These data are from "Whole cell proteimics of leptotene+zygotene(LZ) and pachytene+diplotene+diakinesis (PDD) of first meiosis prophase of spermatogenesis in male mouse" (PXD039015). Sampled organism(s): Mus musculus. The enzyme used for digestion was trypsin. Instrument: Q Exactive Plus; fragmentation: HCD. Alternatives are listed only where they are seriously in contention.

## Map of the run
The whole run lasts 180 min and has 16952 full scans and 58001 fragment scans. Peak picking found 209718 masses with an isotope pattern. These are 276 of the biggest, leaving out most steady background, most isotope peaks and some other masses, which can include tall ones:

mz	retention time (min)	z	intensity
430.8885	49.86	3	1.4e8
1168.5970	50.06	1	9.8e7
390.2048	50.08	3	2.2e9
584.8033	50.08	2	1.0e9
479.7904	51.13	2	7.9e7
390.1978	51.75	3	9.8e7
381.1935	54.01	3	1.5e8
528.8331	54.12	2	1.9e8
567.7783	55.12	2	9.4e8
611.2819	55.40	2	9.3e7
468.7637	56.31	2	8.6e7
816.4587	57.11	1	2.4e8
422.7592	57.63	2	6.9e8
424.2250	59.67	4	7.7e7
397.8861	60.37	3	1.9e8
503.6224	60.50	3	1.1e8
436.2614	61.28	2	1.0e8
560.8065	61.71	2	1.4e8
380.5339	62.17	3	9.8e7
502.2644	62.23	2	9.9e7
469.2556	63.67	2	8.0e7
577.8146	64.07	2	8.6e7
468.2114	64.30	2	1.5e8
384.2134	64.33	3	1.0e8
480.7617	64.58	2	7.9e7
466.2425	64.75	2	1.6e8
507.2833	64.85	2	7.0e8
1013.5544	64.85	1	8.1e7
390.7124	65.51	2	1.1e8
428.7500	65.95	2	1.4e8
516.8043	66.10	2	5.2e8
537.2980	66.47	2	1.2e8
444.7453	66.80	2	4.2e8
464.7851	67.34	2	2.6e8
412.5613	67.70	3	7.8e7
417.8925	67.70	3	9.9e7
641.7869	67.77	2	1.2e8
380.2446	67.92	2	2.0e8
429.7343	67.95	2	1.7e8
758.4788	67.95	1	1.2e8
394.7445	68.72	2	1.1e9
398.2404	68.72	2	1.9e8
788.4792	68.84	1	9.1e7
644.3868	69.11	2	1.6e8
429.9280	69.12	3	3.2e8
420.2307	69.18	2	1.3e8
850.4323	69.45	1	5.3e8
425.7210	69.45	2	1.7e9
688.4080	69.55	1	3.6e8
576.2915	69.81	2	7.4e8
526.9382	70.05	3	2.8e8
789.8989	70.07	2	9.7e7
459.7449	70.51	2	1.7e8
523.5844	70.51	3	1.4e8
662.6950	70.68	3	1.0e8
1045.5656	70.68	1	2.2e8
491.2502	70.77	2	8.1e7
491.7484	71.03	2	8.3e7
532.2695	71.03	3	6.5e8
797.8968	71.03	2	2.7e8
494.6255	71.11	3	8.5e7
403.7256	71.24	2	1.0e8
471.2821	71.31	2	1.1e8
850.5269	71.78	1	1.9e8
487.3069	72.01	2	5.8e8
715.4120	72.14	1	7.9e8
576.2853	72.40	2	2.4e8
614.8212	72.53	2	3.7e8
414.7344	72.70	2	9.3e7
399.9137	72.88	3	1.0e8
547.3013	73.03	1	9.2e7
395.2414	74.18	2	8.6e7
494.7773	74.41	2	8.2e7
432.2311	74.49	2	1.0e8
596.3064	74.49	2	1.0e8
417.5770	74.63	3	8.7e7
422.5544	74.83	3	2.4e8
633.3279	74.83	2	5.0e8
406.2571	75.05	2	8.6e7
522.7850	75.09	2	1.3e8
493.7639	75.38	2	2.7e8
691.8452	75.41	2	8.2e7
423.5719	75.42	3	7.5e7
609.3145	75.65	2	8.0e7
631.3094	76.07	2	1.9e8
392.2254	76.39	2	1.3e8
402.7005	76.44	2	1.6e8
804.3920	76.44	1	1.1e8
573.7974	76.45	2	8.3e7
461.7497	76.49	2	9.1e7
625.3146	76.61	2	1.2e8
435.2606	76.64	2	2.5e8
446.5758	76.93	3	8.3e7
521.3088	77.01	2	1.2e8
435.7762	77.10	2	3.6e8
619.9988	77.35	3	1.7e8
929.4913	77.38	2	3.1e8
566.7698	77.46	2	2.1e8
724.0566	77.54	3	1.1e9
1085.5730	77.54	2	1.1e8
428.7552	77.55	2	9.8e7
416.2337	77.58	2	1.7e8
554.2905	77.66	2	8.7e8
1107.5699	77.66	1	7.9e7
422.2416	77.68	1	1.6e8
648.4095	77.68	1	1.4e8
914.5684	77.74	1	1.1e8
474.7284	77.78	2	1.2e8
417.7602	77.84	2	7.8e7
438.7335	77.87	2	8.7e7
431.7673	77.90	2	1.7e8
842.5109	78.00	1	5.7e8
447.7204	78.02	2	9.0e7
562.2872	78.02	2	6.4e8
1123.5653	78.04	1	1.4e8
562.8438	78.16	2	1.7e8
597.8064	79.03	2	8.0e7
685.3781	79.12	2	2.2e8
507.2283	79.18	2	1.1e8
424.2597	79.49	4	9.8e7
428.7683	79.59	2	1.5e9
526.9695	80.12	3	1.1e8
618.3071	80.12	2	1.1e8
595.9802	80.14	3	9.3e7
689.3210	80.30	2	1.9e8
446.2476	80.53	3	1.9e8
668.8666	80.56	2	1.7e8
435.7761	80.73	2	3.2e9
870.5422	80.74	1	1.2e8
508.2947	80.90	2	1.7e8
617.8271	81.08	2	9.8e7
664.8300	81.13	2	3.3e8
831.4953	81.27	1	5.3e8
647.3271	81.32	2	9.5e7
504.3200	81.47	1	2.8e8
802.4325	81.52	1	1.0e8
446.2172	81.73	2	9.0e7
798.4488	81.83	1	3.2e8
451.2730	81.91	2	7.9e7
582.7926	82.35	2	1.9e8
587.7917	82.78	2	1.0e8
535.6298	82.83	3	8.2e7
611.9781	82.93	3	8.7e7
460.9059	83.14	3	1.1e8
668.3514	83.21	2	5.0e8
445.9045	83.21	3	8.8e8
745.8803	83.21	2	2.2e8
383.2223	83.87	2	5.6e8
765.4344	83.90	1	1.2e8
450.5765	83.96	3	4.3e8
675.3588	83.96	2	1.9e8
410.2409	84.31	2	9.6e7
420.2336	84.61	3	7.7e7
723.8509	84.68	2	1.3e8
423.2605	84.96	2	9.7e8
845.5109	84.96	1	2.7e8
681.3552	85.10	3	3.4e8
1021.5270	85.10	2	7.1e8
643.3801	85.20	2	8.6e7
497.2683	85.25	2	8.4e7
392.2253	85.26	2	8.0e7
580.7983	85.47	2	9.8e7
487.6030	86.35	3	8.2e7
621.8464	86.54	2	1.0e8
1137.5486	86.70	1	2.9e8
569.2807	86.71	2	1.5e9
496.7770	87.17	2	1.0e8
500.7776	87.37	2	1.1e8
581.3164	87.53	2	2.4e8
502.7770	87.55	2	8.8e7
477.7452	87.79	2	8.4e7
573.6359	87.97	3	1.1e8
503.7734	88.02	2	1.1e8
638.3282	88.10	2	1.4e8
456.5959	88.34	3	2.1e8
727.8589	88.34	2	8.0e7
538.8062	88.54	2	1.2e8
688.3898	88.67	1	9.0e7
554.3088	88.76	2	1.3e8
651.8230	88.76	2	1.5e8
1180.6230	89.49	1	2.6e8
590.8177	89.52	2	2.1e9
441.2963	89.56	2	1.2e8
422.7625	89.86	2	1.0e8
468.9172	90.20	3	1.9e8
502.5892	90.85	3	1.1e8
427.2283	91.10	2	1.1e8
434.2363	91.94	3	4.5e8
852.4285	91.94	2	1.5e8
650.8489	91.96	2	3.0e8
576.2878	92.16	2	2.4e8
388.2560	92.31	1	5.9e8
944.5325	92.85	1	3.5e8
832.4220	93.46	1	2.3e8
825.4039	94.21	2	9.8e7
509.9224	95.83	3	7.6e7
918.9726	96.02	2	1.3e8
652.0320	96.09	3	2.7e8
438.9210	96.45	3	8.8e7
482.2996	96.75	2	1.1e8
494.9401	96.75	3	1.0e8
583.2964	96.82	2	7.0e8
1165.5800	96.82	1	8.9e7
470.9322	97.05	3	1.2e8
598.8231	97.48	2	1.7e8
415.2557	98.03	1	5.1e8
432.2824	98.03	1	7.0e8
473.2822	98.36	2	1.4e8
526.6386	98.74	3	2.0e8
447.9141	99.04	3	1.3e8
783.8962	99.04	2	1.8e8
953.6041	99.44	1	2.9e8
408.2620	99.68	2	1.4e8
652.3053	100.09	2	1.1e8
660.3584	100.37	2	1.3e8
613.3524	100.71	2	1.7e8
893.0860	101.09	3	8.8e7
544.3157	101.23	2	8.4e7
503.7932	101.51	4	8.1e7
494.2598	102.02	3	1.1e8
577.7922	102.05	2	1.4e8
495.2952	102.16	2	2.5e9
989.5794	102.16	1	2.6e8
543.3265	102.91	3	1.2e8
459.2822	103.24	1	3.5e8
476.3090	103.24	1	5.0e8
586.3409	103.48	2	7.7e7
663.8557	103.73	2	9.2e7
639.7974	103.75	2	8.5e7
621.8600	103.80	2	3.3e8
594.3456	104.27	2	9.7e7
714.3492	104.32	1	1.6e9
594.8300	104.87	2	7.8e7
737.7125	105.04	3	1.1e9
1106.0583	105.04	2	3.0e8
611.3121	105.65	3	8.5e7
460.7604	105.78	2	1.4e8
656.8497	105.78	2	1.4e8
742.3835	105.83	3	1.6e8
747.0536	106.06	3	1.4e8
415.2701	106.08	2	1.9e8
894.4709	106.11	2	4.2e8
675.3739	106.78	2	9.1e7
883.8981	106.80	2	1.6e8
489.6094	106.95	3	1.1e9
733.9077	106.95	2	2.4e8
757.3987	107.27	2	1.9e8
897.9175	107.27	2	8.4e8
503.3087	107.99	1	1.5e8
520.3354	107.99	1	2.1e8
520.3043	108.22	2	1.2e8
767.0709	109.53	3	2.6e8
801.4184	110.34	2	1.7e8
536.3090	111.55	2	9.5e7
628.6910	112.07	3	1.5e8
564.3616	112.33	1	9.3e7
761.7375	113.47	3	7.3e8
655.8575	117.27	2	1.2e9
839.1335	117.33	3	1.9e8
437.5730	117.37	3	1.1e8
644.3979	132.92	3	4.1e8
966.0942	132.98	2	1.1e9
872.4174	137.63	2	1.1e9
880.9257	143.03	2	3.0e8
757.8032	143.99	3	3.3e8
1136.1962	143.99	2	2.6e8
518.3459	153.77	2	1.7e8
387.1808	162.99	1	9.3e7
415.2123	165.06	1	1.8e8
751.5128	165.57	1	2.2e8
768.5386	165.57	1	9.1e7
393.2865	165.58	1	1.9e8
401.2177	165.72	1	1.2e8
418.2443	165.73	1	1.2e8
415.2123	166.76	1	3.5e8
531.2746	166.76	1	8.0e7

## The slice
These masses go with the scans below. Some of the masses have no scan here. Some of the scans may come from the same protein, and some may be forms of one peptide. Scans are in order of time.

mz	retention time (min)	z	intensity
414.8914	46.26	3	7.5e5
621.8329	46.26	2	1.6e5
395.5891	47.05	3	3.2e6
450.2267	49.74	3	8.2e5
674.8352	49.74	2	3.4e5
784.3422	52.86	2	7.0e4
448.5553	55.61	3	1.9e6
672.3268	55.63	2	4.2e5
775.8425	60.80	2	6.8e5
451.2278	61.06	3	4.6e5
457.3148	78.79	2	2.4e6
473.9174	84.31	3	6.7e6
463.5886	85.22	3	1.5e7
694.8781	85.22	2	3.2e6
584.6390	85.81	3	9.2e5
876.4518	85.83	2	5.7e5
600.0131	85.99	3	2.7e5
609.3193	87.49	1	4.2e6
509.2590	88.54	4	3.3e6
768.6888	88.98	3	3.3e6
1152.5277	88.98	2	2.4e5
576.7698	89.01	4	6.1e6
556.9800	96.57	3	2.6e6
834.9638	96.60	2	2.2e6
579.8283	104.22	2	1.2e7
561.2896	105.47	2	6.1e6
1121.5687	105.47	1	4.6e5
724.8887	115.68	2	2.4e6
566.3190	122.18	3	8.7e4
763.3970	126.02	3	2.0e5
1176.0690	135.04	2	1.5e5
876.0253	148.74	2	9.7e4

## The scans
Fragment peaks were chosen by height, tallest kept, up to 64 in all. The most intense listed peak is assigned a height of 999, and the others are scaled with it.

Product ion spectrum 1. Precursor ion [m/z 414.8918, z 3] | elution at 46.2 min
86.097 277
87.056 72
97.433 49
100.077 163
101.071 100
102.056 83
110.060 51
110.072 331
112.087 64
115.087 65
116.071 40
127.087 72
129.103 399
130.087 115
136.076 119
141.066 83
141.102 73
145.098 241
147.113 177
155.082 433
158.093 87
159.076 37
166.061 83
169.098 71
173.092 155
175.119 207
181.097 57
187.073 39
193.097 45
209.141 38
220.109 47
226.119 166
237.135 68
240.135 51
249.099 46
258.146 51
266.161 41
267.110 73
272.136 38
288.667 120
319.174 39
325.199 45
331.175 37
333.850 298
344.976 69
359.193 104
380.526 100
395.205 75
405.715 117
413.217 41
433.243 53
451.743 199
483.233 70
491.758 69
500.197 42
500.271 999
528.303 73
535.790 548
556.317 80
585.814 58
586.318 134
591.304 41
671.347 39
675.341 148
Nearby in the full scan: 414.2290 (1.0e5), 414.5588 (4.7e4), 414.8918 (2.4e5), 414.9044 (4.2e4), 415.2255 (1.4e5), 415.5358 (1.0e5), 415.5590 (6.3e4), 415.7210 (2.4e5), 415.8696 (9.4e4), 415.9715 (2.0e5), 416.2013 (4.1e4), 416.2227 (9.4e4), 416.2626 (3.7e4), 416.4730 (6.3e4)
Fragment assignments: 175.119 [y1 +R] | 319.174 [y3 +SG] | 675.341 [y7] | 451.743 [y9++ +AR] | 500.271 [y10++ +P] | 333.850 [y10+++] | 535.790 [y11++ +A] | 586.318 [y12++ +T] | 173.092 [b2 +AT] | 158.093 [y1-NH3] | 491.758 [y10-NH3++] | 155.082 [b2-H2O] | 226.119 [b3-H2O] | 145.098 [a2] | 141.066 [AS-H2O internal] | 141.102 [AP-CO internal] | 159.076 [AS internal] | 169.098 [AP internal] | 240.135 [APA internal] | 325.199 [PAR internal] | 112.087 [imm(R-NH3)]
Peptide call: ATAPARPASTSGR - 99%

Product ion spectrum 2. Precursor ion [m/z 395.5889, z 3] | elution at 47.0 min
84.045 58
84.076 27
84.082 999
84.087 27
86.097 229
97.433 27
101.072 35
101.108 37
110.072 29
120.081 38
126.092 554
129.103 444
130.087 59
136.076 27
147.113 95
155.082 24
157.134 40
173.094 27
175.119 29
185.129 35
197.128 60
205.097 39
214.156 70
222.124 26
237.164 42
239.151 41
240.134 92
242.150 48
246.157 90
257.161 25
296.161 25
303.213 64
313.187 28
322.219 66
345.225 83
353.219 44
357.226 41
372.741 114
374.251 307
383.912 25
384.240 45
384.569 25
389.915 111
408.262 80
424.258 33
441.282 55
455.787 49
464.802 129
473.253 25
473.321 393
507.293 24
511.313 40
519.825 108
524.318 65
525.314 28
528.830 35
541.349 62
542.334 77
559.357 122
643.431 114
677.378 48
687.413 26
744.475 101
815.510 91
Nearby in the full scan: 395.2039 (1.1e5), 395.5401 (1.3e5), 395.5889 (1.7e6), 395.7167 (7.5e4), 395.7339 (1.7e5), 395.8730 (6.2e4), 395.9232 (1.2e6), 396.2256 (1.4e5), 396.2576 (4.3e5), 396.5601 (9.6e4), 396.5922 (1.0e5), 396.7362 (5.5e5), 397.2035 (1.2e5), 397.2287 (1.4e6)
Fragment assignments: 147.113 [y1 +K] | 744.475 [y6] | 372.741 [y6++] | 815.510 [y7 +A] | 408.262 [y7++] | 185.129 [b2 +LA] | 441.282 [b5 +KGA] | 519.825 [b10++] | 129.103 [y1-H2O] | 130.087 [y1-NH3] | 353.219 [b4-NH3] | 424.258 [b5-NH3] | 511.313 [b10-NH3++] | 157.134 [a2] | 389.915 [parent-NH3+++] | 242.150 [GAL internal] | 257.161 [AKG internal] | 84.045 [imm(Q-NH3)] | 84.082 [imm(K-NH3)] | 86.097 [imm(L/I)] | 101.072 [imm(Q)] | 101.108 [imm(K)]
Peptide call: LAKGALLQRSK - 45%

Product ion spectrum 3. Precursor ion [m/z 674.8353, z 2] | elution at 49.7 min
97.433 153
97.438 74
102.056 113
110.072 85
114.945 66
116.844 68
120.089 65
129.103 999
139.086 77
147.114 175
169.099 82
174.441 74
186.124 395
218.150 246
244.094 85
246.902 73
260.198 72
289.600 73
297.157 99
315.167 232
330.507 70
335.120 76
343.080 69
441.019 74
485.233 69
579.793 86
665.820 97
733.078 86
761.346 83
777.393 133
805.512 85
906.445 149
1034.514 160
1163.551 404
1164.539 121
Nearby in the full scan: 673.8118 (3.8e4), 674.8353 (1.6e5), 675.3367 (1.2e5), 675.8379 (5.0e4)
Fragment assignments: 147.114 [y1 +K] | 218.150 [y2 +A] | 777.393 [y7] | 906.445 [y8 +E] | 1034.514 [y9 +Q] | 1163.551 [y10 +E] | 186.124 [b2 +GK] | 315.167 [b3 +E] | 129.103 [y1-H2O] | 169.099 [b2-NH3] | 297.157 [b3-H2O] | 665.820 [parent-H2O++] | 102.056 [imm(E)]
Peptide call: GKEQESEELTAK - 99%

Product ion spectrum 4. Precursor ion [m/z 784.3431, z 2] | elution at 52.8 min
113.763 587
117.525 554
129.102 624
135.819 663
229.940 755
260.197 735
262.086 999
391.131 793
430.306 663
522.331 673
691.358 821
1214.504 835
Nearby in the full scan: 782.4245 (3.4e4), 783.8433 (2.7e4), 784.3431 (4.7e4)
Fragment assignments: 260.197 [y2 +IK] | 691.358 [y7] | 262.086 [b2 +M[+15.9949]N] | 391.131 [b3 +E] | 129.102 [y1-H2O]
Peptide call: M[+15.9949]NEQNENSGASEIK with an M+1 precursor - 90%

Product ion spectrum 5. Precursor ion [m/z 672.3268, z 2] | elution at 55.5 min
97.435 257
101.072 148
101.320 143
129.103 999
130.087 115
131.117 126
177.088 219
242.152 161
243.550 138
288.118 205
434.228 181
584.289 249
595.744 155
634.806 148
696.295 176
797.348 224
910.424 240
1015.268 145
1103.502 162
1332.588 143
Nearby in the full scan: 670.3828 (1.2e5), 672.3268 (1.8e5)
Fragment assignments: 177.088 [y2 +TG] | 434.228 [y4 +KE] | 242.152 [b2 +IQ] | 696.295 [b6] | 797.348 [b7 +T] | 910.424 [b8 +L] | 584.289 [b10++ +KE] | 634.806 [b11++ +T] | 288.118 [y3-H2O] | 101.072 [imm(Q)]
Peptide call: IQDHSDTLKETG - 99%

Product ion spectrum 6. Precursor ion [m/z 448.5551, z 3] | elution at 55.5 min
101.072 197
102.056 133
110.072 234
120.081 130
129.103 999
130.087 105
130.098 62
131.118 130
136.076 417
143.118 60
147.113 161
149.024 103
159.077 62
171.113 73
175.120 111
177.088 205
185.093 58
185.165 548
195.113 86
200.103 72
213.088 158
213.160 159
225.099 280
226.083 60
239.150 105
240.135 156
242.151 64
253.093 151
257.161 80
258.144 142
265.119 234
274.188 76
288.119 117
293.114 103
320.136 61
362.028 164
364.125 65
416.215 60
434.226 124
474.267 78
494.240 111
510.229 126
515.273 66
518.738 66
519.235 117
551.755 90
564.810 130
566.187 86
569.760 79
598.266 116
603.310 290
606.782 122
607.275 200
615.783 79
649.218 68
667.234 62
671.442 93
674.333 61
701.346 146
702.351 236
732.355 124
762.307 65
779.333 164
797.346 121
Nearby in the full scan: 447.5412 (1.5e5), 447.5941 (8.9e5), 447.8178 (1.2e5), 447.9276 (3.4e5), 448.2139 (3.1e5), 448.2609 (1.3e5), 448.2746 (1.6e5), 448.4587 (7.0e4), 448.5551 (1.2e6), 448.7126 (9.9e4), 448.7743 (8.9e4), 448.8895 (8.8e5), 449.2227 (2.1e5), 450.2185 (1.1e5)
Same neutral mass as scan 5, at another charge and at about the same time. The peaks in common include that scan's b2, b7, y2 and y4.
Fragment assignments: 177.088 [y2 +TG] | 434.226 [y4 +KE] | 551.755 [y10++] | 615.783 [y11++ +Q] | 242.151 [b2 +IQ] | 494.240 [b4 +DH] | 797.346 [b7 +SDT] | 159.077 [y2-H2O] | 288.119 [y3-H2O] | 416.215 [y4-H2O] | 606.782 [y11-H2O++] | 607.275 [y11-NH3++] | 779.333 [b7-H2O] | 101.072 [imm(Q)] | 102.056 [imm(E)] | 110.072 [imm(H)]
Peptide call: IQDHSDTLKETG - 99%

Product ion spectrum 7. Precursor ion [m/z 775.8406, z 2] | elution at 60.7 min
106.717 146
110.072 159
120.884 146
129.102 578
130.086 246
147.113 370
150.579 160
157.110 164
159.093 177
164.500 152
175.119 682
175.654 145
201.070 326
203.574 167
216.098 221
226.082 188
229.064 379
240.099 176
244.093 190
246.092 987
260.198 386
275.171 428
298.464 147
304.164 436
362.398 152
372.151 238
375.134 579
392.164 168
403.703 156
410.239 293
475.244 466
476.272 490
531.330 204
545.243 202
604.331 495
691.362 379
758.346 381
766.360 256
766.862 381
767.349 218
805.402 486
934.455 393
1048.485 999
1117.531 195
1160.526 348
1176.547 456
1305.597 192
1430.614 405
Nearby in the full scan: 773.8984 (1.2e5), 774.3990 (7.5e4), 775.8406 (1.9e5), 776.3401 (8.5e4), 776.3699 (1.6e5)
Fragment assignments: 147.113 [y1 +K] | 260.198 [y2 +I] | 476.272 [y4 +SE] | 604.331 [y6 +GA] | 691.362 [y7 +S] | 805.402 [y8 +N] | 934.455 [y9 +E] | 1048.485 [y10 +N] | 1176.547 [y11 +Q] | 1305.597 [y12 +E] | 246.092 [b2 +MN] | 375.134 [b3 +E] | 129.102 [y1-H2O] | 130.086 [y1-NH3] | 229.064 [b2-NH3] | 216.098 [SGA internal] | 226.082 [NE-H2O internal] | 244.093 [NE internal] | 372.151 [NEQ internal]
Peptide call: MNEQNENSGASEIK - 90%

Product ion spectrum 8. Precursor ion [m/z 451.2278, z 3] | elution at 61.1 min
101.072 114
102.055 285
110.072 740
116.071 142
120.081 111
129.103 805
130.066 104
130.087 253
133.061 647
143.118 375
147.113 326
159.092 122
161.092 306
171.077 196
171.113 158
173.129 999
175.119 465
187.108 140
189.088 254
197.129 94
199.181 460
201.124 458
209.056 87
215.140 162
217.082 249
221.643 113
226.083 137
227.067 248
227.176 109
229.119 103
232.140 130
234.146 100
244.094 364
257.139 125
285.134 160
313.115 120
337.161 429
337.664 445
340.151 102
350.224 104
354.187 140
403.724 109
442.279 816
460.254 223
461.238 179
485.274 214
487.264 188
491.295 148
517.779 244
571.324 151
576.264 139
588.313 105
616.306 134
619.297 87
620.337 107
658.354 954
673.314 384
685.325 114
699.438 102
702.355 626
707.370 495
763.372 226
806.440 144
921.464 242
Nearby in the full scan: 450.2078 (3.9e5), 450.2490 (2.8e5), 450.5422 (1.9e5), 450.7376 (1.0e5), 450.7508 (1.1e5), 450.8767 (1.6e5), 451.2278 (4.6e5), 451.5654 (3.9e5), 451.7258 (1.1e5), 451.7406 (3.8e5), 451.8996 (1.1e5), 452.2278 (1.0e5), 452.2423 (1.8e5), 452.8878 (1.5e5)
Fragment assignments: 175.119 [y1 +R] | 491.295 [y4 +SKT] | 620.337 [y5 +E] | 707.370 [y6 +S] | 354.187 [y6++] | 806.440 [y7 +V] | 403.724 [y7++] | 921.464 [y8 +D] | 461.238 [y8++] | 517.779 [y9++ +L] | 189.088 [b2 +TS] | 171.077 [b2-H2O] | 161.092 [a2] | 102.055 [imm(E)]
Peptide call: TSELDVSESKTR - 90%

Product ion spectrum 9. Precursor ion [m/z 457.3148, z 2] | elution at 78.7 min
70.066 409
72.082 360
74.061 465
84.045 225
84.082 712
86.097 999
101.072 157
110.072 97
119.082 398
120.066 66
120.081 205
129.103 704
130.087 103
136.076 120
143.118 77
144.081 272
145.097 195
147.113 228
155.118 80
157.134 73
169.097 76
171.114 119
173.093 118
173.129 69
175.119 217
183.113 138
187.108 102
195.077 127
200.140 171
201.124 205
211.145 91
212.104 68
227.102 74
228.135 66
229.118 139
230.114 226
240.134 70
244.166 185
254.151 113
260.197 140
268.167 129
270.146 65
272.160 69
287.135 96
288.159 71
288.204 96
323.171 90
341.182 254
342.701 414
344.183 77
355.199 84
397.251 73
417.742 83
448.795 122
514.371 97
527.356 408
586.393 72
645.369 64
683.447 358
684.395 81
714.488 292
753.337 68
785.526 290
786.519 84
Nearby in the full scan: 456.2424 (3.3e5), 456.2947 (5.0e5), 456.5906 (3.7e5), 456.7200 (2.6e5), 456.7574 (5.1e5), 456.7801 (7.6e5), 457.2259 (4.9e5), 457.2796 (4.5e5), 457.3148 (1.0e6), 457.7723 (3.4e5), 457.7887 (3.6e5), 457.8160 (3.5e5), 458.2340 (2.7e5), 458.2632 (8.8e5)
Fragment assignments: 175.119 [y1 +R] | 288.204 [y2 +I] | 514.371 [y4 +LL] | 714.488 [y6 +SI] | 785.526 [y7 +A] | 200.140 [b2 +KA] | 183.113 [b2-NH3] | 270.146 [b3-NH3] | 254.151 [ASI-H2O internal] | 272.160 [ASI internal] | 84.082 [imm(K-NH3)] | 86.097 [imm(L/I)]
Peptide call: KASILLIR - 99%

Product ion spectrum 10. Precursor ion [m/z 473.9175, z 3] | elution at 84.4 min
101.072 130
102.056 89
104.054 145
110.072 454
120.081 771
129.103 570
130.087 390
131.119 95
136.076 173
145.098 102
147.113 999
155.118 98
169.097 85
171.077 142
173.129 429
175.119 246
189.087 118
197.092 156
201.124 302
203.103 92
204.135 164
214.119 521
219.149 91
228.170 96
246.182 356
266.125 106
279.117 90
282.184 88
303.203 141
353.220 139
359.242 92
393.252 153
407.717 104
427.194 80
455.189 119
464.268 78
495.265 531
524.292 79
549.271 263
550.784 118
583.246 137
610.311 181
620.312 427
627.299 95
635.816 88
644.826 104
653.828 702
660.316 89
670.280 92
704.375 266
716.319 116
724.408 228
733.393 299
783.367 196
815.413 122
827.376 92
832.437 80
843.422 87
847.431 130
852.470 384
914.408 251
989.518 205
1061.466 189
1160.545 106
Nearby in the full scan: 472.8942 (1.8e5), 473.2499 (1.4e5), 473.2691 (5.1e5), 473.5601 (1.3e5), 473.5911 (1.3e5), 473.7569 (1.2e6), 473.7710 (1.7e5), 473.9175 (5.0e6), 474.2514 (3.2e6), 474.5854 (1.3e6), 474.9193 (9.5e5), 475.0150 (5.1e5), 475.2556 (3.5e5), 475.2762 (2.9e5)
Fragment assignments: 147.113 [y1 +K] | 246.182 [y2 +V] | 393.252 [y3 +F] | 524.292 [y4 +M] | 724.408 [y6 +SL] | 852.470 [y7 +Q] | 989.518 [y8 +H] | 495.265 [y8++] | 610.311 [y10++ +TE] | 653.828 [y11++ +S] | 201.124 [b2 +IS] | 783.367 [b7] | 129.103 [y1-H2O] | 130.087 [y1-NH3] | 228.170 [y2-H2O] | 550.784 [y9-H2O++] | 644.826 [y11-H2O++] | 173.129 [a2] | 171.077 [ST-H2O internal] | 189.087 [ST internal] | 266.125 [HQ internal] | 279.117 [MF internal] | 455.189 [STEH internal] | 101.072 [imm(Q)] | 102.056 [imm(E)] | 104.054 [imm(M)] | 110.072 [imm(H)] | 120.081 [imm(F)]
Peptide call: ISTEHQSLMFVK - 99%

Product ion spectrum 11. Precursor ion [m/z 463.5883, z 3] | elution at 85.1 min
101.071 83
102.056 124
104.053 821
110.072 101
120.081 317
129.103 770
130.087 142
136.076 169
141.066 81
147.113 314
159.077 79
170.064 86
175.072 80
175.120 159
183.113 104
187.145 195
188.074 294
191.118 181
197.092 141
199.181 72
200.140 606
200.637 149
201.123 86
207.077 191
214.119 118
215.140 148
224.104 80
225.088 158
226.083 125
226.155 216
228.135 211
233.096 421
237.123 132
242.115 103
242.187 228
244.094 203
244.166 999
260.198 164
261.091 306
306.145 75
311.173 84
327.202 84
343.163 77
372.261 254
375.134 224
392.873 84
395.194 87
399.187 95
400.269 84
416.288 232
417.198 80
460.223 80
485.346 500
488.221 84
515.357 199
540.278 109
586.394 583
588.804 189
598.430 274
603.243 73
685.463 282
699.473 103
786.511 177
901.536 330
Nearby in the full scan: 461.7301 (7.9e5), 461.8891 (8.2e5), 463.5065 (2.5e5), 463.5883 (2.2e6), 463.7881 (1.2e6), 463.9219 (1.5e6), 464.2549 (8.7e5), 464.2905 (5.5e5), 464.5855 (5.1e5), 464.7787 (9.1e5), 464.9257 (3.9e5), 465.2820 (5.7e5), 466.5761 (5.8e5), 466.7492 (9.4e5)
Fragment assignments: 147.113 [y1 +K] | 244.166 [y2 +P] | 372.261 [y3 +K] | 485.346 [y4 +L] | 598.430 [y5 +I] | 699.473 [y6 +T] | 786.511 [y7 +S] | 901.536 [y8 +D] | 261.091 [b2 +ME] | 375.134 [b3 +N] | 488.221 [b4 +I] | 603.243 [b5 +D] | 129.103 [y1-H2O] | 130.087 [y1-NH3] | 226.155 [y2-H2O] | 233.096 [a2] | 460.223 [a4] | 343.163 [NID internal] | 417.198 [IDST internal] | 102.056 [imm(E)] | 104.053 [imm(M)]
Peptide call: MENIDSTILKPK - 99%

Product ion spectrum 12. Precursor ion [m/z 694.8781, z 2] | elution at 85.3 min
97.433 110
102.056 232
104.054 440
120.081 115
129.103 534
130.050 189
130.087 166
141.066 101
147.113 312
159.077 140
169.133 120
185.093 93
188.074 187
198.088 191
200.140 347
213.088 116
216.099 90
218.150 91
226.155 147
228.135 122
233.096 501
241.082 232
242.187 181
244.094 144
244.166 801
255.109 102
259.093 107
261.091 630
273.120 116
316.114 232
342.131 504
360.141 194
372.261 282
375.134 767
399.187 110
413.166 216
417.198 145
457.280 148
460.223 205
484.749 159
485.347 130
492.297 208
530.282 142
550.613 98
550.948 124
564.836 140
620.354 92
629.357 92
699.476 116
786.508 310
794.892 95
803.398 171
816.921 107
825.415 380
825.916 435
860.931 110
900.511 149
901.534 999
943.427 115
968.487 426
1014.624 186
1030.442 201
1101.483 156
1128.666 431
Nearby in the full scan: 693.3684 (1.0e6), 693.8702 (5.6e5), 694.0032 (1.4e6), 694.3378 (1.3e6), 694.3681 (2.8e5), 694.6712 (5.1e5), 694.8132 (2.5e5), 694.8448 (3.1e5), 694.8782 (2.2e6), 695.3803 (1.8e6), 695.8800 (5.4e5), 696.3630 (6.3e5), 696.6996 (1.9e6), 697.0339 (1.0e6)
The same neutral mass as scan 11, at another charge and at about the same time. Recurring here: scan 11's b3, y1, y2, y3, y4, y6, y7 and y8.
Fragment assignments: 147.113 [y1 +K] | 244.166 [y2 +P] | 372.261 [y3 +K] | 485.347 [y4 +L] | 699.476 [y6 +TI] | 786.508 [y7 +S] | 901.534 [y8 +D] | 1014.624 [y9 +I] | 1128.666 [y10 +N] | 564.836 [y10++] | 629.357 [y11++ +E] | 261.091 [b2 +ME] | 375.134 [b3 +N] | 129.103 [y1-H2O] | 130.087 [y1-NH3] | 226.155 [y2-H2O] | 620.354 [y11-H2O++] | 233.096 [a2] | 200.140 [NI-CO internal] | 216.099 [EN-CO internal] | 228.135 [NI internal] | 242.187 [LK internal] | 244.094 [EN internal] | 417.198 [IDST internal] | 102.056 [imm(E)] | 104.054 [imm(M)]
Peptide call: MENIDSTILKPK - 99%

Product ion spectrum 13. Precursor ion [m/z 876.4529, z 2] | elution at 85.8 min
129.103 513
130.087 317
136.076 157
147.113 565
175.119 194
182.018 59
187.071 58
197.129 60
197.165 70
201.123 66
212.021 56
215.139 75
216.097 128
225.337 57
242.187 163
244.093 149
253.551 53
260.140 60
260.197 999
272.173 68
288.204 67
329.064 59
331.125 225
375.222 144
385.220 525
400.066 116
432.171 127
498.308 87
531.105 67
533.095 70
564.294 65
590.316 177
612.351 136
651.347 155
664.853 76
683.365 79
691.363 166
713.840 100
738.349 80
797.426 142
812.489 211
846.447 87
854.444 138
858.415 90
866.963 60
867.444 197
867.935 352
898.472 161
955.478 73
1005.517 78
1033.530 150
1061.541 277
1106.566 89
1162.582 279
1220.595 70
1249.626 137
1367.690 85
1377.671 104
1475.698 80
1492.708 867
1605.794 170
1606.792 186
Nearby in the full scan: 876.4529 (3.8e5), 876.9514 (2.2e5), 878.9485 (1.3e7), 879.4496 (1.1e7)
Fragment assignments: 147.113 [y1 +K] | 260.197 [y2 +L] | 375.222 [y3 +D] | 590.316 [y5 +SQ] | 691.363 [y6 +T] | 955.478 [y8 +TY] | 1367.690 [y12] | 385.220 [b3 +RLD] | 498.308 [b4 +I] | 612.351 [b5 +N] | 797.426 [b7 +AN] | 898.472 [b8 +T] | 1061.541 [b9 +Y] | 1162.582 [b10 +T] | 1249.626 [b11 +S] | 1377.671 [b12 +Q] | 1492.708 [b13 +D] | 1605.794 [b14 +L] | 129.103 [y1-H2O] | 130.087 [y1-NH3] | 242.187 [y2-H2O] | 1475.698 [b13-NH3] | 738.349 [b13-NH3++] | 867.444 [parent-H2O++] | 867.935 [parent-NH3++] | 216.097 [NT internal] | 244.093 [QD internal] | 331.125 [SQD internal] | 432.171 [TSQD internal] | 136.076 [imm(Y)] | 1606.792 [b14 isotope]
Peptide call: RLDINANTYTSQDLK - 99%

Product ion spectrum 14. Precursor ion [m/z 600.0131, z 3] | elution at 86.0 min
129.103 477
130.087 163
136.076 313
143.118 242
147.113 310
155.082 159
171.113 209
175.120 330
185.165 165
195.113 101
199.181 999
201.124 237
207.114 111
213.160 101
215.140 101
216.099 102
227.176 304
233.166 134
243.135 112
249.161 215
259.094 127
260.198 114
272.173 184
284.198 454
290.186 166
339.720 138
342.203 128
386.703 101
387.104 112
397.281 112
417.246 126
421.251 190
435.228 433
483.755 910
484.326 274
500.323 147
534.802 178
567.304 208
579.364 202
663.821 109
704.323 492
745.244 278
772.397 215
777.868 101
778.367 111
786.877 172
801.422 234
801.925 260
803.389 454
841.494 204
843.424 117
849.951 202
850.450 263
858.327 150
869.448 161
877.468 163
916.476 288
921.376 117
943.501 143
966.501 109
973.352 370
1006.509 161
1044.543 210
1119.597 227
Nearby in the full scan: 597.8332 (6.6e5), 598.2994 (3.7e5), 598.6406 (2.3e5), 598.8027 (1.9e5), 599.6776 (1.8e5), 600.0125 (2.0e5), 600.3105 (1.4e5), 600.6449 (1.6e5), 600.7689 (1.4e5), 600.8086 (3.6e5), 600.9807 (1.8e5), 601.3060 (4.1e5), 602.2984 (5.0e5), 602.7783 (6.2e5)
Fragment assignments: 147.113 [y1 +K] | 260.198 [y2 +L] | 877.468 [y8] | 1006.509 [y9 +E] | 1119.597 [y10 +L] | 579.364 [b5] | 290.186 [b5++] | 339.720 [b6++ +V] | 129.103 [y1-H2O] | 130.087 [y1-NH3] | 215.140 [y4-NH3++]
Peptide call: KTVLHVLESSQESVLK with an M+1 precursor - 90%

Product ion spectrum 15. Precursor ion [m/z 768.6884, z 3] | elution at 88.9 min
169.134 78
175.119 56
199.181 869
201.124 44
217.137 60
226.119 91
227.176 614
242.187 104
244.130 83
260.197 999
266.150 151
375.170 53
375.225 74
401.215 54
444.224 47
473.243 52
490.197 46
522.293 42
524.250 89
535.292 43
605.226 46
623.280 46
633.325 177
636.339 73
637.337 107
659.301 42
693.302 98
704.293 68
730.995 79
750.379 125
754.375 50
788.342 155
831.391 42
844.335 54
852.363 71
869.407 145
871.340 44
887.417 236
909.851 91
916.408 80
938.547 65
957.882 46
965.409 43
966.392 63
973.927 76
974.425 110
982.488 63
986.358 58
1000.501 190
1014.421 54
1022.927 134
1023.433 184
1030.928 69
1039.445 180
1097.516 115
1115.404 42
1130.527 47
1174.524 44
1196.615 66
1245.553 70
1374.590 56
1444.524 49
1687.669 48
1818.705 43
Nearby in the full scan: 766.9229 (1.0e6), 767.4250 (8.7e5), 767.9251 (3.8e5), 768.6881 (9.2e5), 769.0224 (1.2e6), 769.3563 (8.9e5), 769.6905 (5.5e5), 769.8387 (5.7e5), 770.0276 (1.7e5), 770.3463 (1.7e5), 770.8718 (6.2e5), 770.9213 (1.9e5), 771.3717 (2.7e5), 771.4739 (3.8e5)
Fragment assignments: 260.197 [y2 +IK] | 375.225 [y3 +D] | 522.293 [y4 +F] | 636.339 [y5 +N] | 750.379 [y6 +N] | 444.224 [y7++ +H] | 1130.527 [y9 +EN] | 1245.553 [y10 +D] | 623.280 [y10++] | 1374.590 [y11 +E] | 852.363 [y14++ +DDV] | 916.408 [y15++ +K] | 973.927 [y16++ +D] | 1039.445 [y17++ +M] | 693.302 [y17+++] | 730.995 [y18+++ +L] | 227.176 [b2 +IL] | 473.243 [b4 +MD] | 831.391 [b7 +KDD] | 1174.524 [b10 +VED] | 965.409 [b16++] | 1022.927 [b17++ +D] | 242.187 [y2-H2O] | 1030.928 [y17-NH3++] | 1014.421 [b17-NH3++] | 199.181 [a2] | 244.130 [DK internal] | 375.170 [MDK internal] | 490.197 [MDKD internal] | 974.425 [y16++ isotope] | 1023.433 [b17++ isotope]
Peptide call: ILMDKDDVEDENHNNFDIK - 99%

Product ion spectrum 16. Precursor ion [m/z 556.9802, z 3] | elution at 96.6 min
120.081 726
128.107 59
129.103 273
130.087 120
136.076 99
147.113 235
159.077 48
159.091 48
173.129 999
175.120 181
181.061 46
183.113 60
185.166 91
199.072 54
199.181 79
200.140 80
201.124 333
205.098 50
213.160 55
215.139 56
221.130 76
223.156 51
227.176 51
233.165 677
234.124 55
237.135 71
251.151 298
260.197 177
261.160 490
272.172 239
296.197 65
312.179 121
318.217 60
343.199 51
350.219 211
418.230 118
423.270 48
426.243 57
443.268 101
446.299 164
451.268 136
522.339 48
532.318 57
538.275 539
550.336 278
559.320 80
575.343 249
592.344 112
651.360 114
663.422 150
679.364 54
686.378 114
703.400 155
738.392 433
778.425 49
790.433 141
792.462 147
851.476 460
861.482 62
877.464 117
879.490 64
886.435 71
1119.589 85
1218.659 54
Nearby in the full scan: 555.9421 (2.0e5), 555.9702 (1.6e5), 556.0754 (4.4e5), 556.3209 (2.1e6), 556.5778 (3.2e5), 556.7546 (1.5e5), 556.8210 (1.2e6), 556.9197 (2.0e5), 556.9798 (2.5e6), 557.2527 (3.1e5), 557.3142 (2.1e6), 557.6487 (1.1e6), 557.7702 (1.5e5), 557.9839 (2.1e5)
Fragment assignments: 147.113 [y1 +K] | 260.197 [y2 +L] | 446.299 [y4 +SV] | 575.343 [y5 +E] | 703.400 [y6 +Q] | 790.433 [y7 +S] | 877.464 [y8 +S] | 1119.589 [y10 +LE] | 1218.659 [y11 +V] | 201.124 [b2 +TV] | 451.268 [b4 +LH] | 550.336 [b5 +V] | 663.422 [b6 +L] | 792.462 [b7 +E] | 879.490 [b8 +S] | 129.103 [y1-H2O] | 130.087 [y1-NH3] | 215.139 [y4-NH3++] | 686.378 [y6-NH3] | 343.199 [y6-H2O++] | 183.113 [b2-H2O] | 296.197 [b3-H2O] | 861.482 [b8-H2O] | 173.129 [a2] | 423.270 [a4] | 522.339 [a5] | 350.219 [VLH internal]
Peptide call: TVLHVLESSQESVLK - 99%

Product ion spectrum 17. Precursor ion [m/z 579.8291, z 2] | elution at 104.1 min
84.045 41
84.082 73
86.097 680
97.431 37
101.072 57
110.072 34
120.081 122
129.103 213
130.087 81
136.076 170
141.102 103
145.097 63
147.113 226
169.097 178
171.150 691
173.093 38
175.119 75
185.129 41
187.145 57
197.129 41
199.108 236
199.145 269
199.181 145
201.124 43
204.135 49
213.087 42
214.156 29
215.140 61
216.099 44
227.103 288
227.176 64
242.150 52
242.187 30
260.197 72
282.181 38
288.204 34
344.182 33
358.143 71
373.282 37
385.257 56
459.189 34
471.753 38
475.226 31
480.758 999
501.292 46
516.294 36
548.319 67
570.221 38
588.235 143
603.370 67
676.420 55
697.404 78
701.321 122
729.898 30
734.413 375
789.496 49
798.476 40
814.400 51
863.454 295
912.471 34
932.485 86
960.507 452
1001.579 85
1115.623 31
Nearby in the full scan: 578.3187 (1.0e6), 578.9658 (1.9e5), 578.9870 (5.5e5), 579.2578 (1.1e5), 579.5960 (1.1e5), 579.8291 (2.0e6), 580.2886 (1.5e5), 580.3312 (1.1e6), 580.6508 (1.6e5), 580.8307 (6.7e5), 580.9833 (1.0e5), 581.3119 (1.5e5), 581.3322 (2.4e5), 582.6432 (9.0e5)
Fragment assignments: 147.113 [y1 +K] | 260.197 [y2 +L] | 373.282 [y3 +I] | 603.370 [y5 +TE] | 734.413 [y6 +M] | 863.454 [y7 +E] | 960.507 [y8 +P] | 480.758 [y8++] | 199.145 [b2 +VV] | 129.103 [y1-H2O] | 130.087 [y1-NH3] | 242.187 [y2-H2O] | 471.753 [y8-H2O++] | 171.150 [a2] | 197.129 [VP internal] | 199.108 [PE-CO internal] | 199.181 [IL-CO internal] | 227.103 [PE internal] | 227.176 [IL internal] | 344.182 [TEI internal] | 358.143 [PEM internal] | 459.189 [PEMT internal] | 475.226 [MTEI internal] | 588.235 [PEMTE internal] | 701.321 [PEMTEI internal] | 84.045 [imm(E-H2O)] | 84.082 [imm(K-NH3)] | 86.097 [imm(L/I)]
Peptide call: VVPEMTEILK - 99%

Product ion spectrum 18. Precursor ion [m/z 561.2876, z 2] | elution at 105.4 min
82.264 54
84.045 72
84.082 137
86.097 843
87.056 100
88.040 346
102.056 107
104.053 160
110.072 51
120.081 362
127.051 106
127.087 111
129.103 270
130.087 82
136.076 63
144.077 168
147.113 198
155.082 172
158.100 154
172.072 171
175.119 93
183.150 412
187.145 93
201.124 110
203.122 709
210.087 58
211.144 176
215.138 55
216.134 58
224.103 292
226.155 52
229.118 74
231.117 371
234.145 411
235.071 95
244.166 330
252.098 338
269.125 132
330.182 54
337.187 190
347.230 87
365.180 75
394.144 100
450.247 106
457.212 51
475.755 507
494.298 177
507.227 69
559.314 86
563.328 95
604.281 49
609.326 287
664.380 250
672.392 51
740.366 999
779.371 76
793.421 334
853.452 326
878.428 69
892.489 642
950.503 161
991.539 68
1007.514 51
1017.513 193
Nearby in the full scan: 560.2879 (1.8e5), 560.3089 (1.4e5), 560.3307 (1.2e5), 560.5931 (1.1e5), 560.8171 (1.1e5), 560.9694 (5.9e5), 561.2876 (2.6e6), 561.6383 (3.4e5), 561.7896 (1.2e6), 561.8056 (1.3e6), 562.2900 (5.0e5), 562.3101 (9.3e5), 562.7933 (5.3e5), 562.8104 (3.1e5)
Fragment assignments: 147.113 [y1 +K] | 234.145 [y2 +S] | 347.230 [y3 +I] | 494.298 [y4 +F] | 609.326 [y5 +D] | 740.366 [y6 +M] | 853.452 [y7 +I] | 950.503 [y8 +P] | 475.755 [y8++] | 172.072 [b2 +NG] | 269.125 [b3 +P] | 129.103 [y1-H2O] | 130.087 [y1-NH3] | 216.134 [y2-H2O] | 252.098 [b3-NH3] | 365.180 [b4-NH3] | 87.056 [a1] | 144.077 [a2] | 127.087 [GP-CO internal] | 155.082 [GP internal] | 183.150 [PI-CO internal] | 201.124 [IS internal] | 211.144 [PI internal] | 394.144 [MDF internal] | 457.212 [PIMD internal] | 507.227 [IMDF internal] | 604.281 [PIMDF internal] | 84.082 [imm(K-NH3)] | 86.097 [imm(L/I)] | 88.040 [imm(D)] | 104.053 [imm(M)] | 120.081 [imm(F)]
Peptide call: NGPIMDFISK - 99%
Probably co-isolated: MVVETLFQR (2+, m/z 561.81): 175.119 [y1] | 231.117 [b2] | 450.247 [y3] | 563.328 [y4] | 664.380 [y5] | 793.421 [y6] | 892.489 [y7]

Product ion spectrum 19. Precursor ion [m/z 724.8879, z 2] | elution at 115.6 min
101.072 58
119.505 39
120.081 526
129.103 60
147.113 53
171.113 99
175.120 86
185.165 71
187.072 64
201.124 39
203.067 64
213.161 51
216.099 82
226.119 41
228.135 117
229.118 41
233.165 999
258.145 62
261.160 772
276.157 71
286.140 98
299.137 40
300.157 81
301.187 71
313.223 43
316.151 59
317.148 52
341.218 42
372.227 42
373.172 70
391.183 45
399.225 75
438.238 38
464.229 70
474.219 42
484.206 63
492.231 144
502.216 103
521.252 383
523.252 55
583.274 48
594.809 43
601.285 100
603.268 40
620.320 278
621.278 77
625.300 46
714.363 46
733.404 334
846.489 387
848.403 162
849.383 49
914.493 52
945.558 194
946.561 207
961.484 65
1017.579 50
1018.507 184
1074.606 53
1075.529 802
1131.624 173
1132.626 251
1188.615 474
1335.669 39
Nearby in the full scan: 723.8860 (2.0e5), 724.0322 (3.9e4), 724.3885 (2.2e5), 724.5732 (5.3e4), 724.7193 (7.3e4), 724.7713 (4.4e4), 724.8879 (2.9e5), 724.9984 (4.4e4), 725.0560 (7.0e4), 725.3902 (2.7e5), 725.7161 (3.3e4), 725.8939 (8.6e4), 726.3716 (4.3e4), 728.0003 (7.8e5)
Fragment assignments: -
Peptide call: no reliable match

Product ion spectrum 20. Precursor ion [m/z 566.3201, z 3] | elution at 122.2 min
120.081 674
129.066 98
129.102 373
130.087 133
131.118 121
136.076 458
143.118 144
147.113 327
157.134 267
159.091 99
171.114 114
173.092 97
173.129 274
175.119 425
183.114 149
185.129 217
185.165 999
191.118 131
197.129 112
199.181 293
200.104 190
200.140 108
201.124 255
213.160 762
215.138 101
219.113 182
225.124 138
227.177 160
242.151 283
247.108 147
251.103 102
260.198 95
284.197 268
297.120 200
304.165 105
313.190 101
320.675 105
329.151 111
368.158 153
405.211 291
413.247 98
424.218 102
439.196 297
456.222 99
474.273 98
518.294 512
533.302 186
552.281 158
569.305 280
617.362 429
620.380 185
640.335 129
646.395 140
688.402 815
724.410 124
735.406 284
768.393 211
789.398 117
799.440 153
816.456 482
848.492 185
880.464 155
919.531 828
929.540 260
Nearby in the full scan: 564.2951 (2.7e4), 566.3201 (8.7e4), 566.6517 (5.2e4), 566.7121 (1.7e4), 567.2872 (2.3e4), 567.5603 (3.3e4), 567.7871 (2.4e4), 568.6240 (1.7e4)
Fragment assignments: 175.119 [y1 +R] | 304.165 [y2 +E] | 405.211 [y3 +T] | 518.294 [y4 +L] | 617.362 [y5 +V] | 688.402 [y6 +A] | 816.456 [y7 +Q] | 929.540 [y8 +L] | 456.222 [b5] | 569.305 [b6 +L] | 640.335 [b7 +A] | 768.393 [b8 +Q] | 799.440 [y7-NH3] | 297.120 [b3-NH3] | 368.158 [b4-NH3] | 439.196 [b5-NH3] | 552.281 [b6-NH3] | 284.197 [AVL internal] | 313.190 [LAQ internal]
Peptide call: QGQAALAQLQAVLTER - 99%

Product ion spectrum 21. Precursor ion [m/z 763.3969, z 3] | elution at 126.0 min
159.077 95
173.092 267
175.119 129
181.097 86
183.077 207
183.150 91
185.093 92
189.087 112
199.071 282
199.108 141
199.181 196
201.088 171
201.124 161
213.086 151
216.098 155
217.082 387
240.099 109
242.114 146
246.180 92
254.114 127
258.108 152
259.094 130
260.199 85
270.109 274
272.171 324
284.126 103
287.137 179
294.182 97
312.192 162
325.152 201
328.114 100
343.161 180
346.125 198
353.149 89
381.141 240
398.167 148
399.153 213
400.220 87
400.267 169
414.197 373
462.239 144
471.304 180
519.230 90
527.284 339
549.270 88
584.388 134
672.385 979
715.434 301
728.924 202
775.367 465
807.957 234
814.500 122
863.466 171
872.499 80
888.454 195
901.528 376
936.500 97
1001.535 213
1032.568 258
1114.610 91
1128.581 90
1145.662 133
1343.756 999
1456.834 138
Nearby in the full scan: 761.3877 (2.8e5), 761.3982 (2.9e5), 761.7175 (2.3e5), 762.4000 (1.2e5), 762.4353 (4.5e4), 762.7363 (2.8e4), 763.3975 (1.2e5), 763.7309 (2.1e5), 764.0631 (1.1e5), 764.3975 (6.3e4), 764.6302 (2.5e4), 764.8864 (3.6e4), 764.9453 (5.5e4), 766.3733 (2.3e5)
Fragment assignments: 175.119 [y1 +R] | 272.171 [y2 +P] | 400.267 [y3 +K] | 471.304 [y4 +A] | 584.388 [y5 +L] | 715.434 [y6 +M] | 814.500 [y7 +V] | 901.528 [y8 +S] | 1032.568 [y9 +M] | 1145.662 [y10 +L] | 1343.756 [y12 +PT] | 672.385 [y12++] | 1456.834 [y13 +L] | 728.924 [y13++] | 807.957 [y15++ +SA] | 936.500 [y17++ +EQ] | 201.088 [b2 +EA] | 863.466 [y16-NH3++] | 183.077 [b2-H2O] | 270.109 [b3-H2O] | 399.153 [b4-H2O] | 173.092 [a2] | 159.077 [AS internal] | 181.097 [PT-H2O internal] | 189.087 [SE-CO internal] | 199.071 [SE-H2O internal] | 199.108 [PT internal] | 216.098 [QS internal] | 217.082 [SE internal] | 240.099 [EQ-H2O internal] | 258.108 [EQ internal] | 259.094 [EE internal] | 287.137 [QSA internal] | 294.182 [LPT-H2O internal] | 312.192 [LPT internal] | 328.114 [SEE-H2O internal] | 346.125 [SEE internal] | 400.220 [QSAL internal]
Peptide call: EASEEQSALPTLMSVMLAKPR - 99%

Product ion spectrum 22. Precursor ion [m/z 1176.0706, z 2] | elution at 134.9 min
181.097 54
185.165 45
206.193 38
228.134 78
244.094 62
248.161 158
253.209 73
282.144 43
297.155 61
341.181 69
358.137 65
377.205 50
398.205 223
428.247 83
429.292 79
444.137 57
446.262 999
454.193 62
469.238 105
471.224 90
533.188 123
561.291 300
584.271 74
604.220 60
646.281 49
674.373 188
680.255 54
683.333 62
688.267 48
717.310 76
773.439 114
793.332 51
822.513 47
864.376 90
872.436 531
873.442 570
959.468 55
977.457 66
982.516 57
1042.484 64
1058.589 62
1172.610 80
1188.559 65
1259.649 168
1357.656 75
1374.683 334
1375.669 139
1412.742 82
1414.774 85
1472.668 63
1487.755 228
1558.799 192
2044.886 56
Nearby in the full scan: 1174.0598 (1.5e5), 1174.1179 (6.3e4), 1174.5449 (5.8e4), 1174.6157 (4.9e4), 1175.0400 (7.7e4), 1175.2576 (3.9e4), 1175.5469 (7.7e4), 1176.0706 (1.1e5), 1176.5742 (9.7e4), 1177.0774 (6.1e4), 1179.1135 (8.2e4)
Fragment assignments: 1188.559 [y10] | 864.376 [b7] | 977.457 [b8 +L] | 1042.484 [y9-NH3]
Peptide call: VSNYVDWLWEEMNSPRAVR - 60%

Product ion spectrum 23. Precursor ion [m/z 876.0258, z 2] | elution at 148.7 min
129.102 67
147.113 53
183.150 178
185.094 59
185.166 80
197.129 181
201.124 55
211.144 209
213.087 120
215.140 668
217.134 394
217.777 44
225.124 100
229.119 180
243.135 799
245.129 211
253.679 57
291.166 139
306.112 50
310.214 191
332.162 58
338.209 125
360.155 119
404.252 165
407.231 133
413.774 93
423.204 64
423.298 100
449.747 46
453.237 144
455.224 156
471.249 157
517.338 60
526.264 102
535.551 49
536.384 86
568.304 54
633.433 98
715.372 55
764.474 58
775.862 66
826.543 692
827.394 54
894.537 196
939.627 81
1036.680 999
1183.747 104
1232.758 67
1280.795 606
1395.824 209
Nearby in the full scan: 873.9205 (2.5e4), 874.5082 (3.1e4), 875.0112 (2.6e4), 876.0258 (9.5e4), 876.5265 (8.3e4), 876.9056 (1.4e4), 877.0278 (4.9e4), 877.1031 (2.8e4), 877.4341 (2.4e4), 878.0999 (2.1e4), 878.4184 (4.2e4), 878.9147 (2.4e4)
Fragment assignments: 147.113 [y1 +K] | 291.166 [y3 +GS] | 404.252 [y4 +I] | 517.338 [y5 +I] | 826.543 [y8 +PLV] | 413.774 [y8++] | 939.627 [y9 +I] | 1036.680 [y10 +P] | 1183.747 [y11 +F] | 1280.795 [y12 +P] | 1395.824 [y13 +D] | 243.135 [b2 +EL] | 471.249 [b4 +ID] | 568.304 [b5 +P] | 715.372 [b6 +F] | 129.102 [y1-H2O] | 225.124 [b2-H2O] | 338.209 [b3-H2O] | 453.237 [b4-H2O] | 215.140 [a2] | 183.150 [PI-CO internal] | 185.094 [DP-CO internal] | 201.124 [ID-CO internal] | 211.144 [PI internal] | 213.087 [DP internal] | 217.134 [PF-CO internal] | 229.119 [ID internal] | 245.129 [PF internal] | 310.214 [PLV internal] | 360.155 [DPF internal] | 423.298 [IPLV internal] | 536.384 [PLVII internal] | 633.433 [PIPLVI internal]
Peptide call: ELIDPFPIPLVIIGSK - 99%

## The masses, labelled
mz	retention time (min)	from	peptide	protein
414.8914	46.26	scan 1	ATAPARPASTSGR	Tdrd9
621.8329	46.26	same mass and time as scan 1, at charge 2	ATAPARPASTSGR	Tdrd9
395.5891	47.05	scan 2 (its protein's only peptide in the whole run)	LAKGALLQRSK (only a guess)	Mast3, if the peptide is right (rests on one peptide)
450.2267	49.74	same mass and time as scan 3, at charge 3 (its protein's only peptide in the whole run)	GKEQESEELTAK	Spc25 (rests on one peptide)
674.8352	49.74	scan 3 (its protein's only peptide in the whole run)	GKEQESEELTAK	Spc25 (rests on one peptide)
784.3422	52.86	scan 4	M[+15.9949]NEQNENSGASEIK with an M+1 precursor	Hormad1
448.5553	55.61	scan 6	IQDHSDTLKETG	Dhx40
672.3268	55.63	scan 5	IQDHSDTLKETG	Dhx40
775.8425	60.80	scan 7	MNEQNENSGASEIK	Hormad1
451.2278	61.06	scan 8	TSELDVSESKTR	Hormad1
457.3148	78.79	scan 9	KASILLIR	Hormad1
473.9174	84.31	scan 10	ISTEHQSLMFVK	Hormad1
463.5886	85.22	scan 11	MENIDSTILKPK	Hormad1
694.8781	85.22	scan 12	MENIDSTILKPK	Hormad1
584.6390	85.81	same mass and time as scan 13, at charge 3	RLDINANTYTSQDLK	Sil1
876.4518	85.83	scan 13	RLDINANTYTSQDLK	Sil1
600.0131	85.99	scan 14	KTVLHVLESSQESVLK with an M+1 precursor	Hormad1
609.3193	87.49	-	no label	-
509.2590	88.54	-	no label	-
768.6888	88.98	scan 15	ILMDKDDVEDENHNNFDIK	Hormad1
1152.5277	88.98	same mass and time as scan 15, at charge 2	ILMDKDDVEDENHNNFDIK	Hormad1
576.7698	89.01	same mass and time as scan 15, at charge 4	ILMDKDDVEDENHNNFDIK	Hormad1
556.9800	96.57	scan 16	TVLHVLESSQESVLK	Hormad1
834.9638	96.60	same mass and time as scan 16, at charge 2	TVLHVLESSQESVLK	Hormad1
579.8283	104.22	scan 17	VVPEMTEILK	Etfa
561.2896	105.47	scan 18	NGPIMDFISK	Hormad1
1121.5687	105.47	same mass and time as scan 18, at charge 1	NGPIMDFISK	Hormad1
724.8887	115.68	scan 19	no label	-
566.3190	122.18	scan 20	QGQAALAQLQAVLTER	Tbcc
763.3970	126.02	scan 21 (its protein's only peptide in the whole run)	EASEEQSALPTLMSVMLAKPR	Tlk2 (rests on one peptide)
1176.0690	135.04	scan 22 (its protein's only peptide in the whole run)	VSNYVDWLWEEMNSPRAVR (uncertain)	Serine protease MASP3 (Q8CIR9), if the peptide is right (rests on one peptide)
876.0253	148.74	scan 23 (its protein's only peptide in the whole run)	ELIDPFPIPLVIIGSK	Dync2li1 (rests on one peptide)

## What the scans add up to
- Scans 4, 7, 8, 9, 10, 11, 12, 14, 15, 16 and 18: 9 peptides of HORMA domain-containing protein 1 (Hormad1, Q9D5T7). These scans cover residues 21-32, 125-134, 149-156, 234-245, 254-272, 275-288, 322-333 and 366-381 of its 392 residues.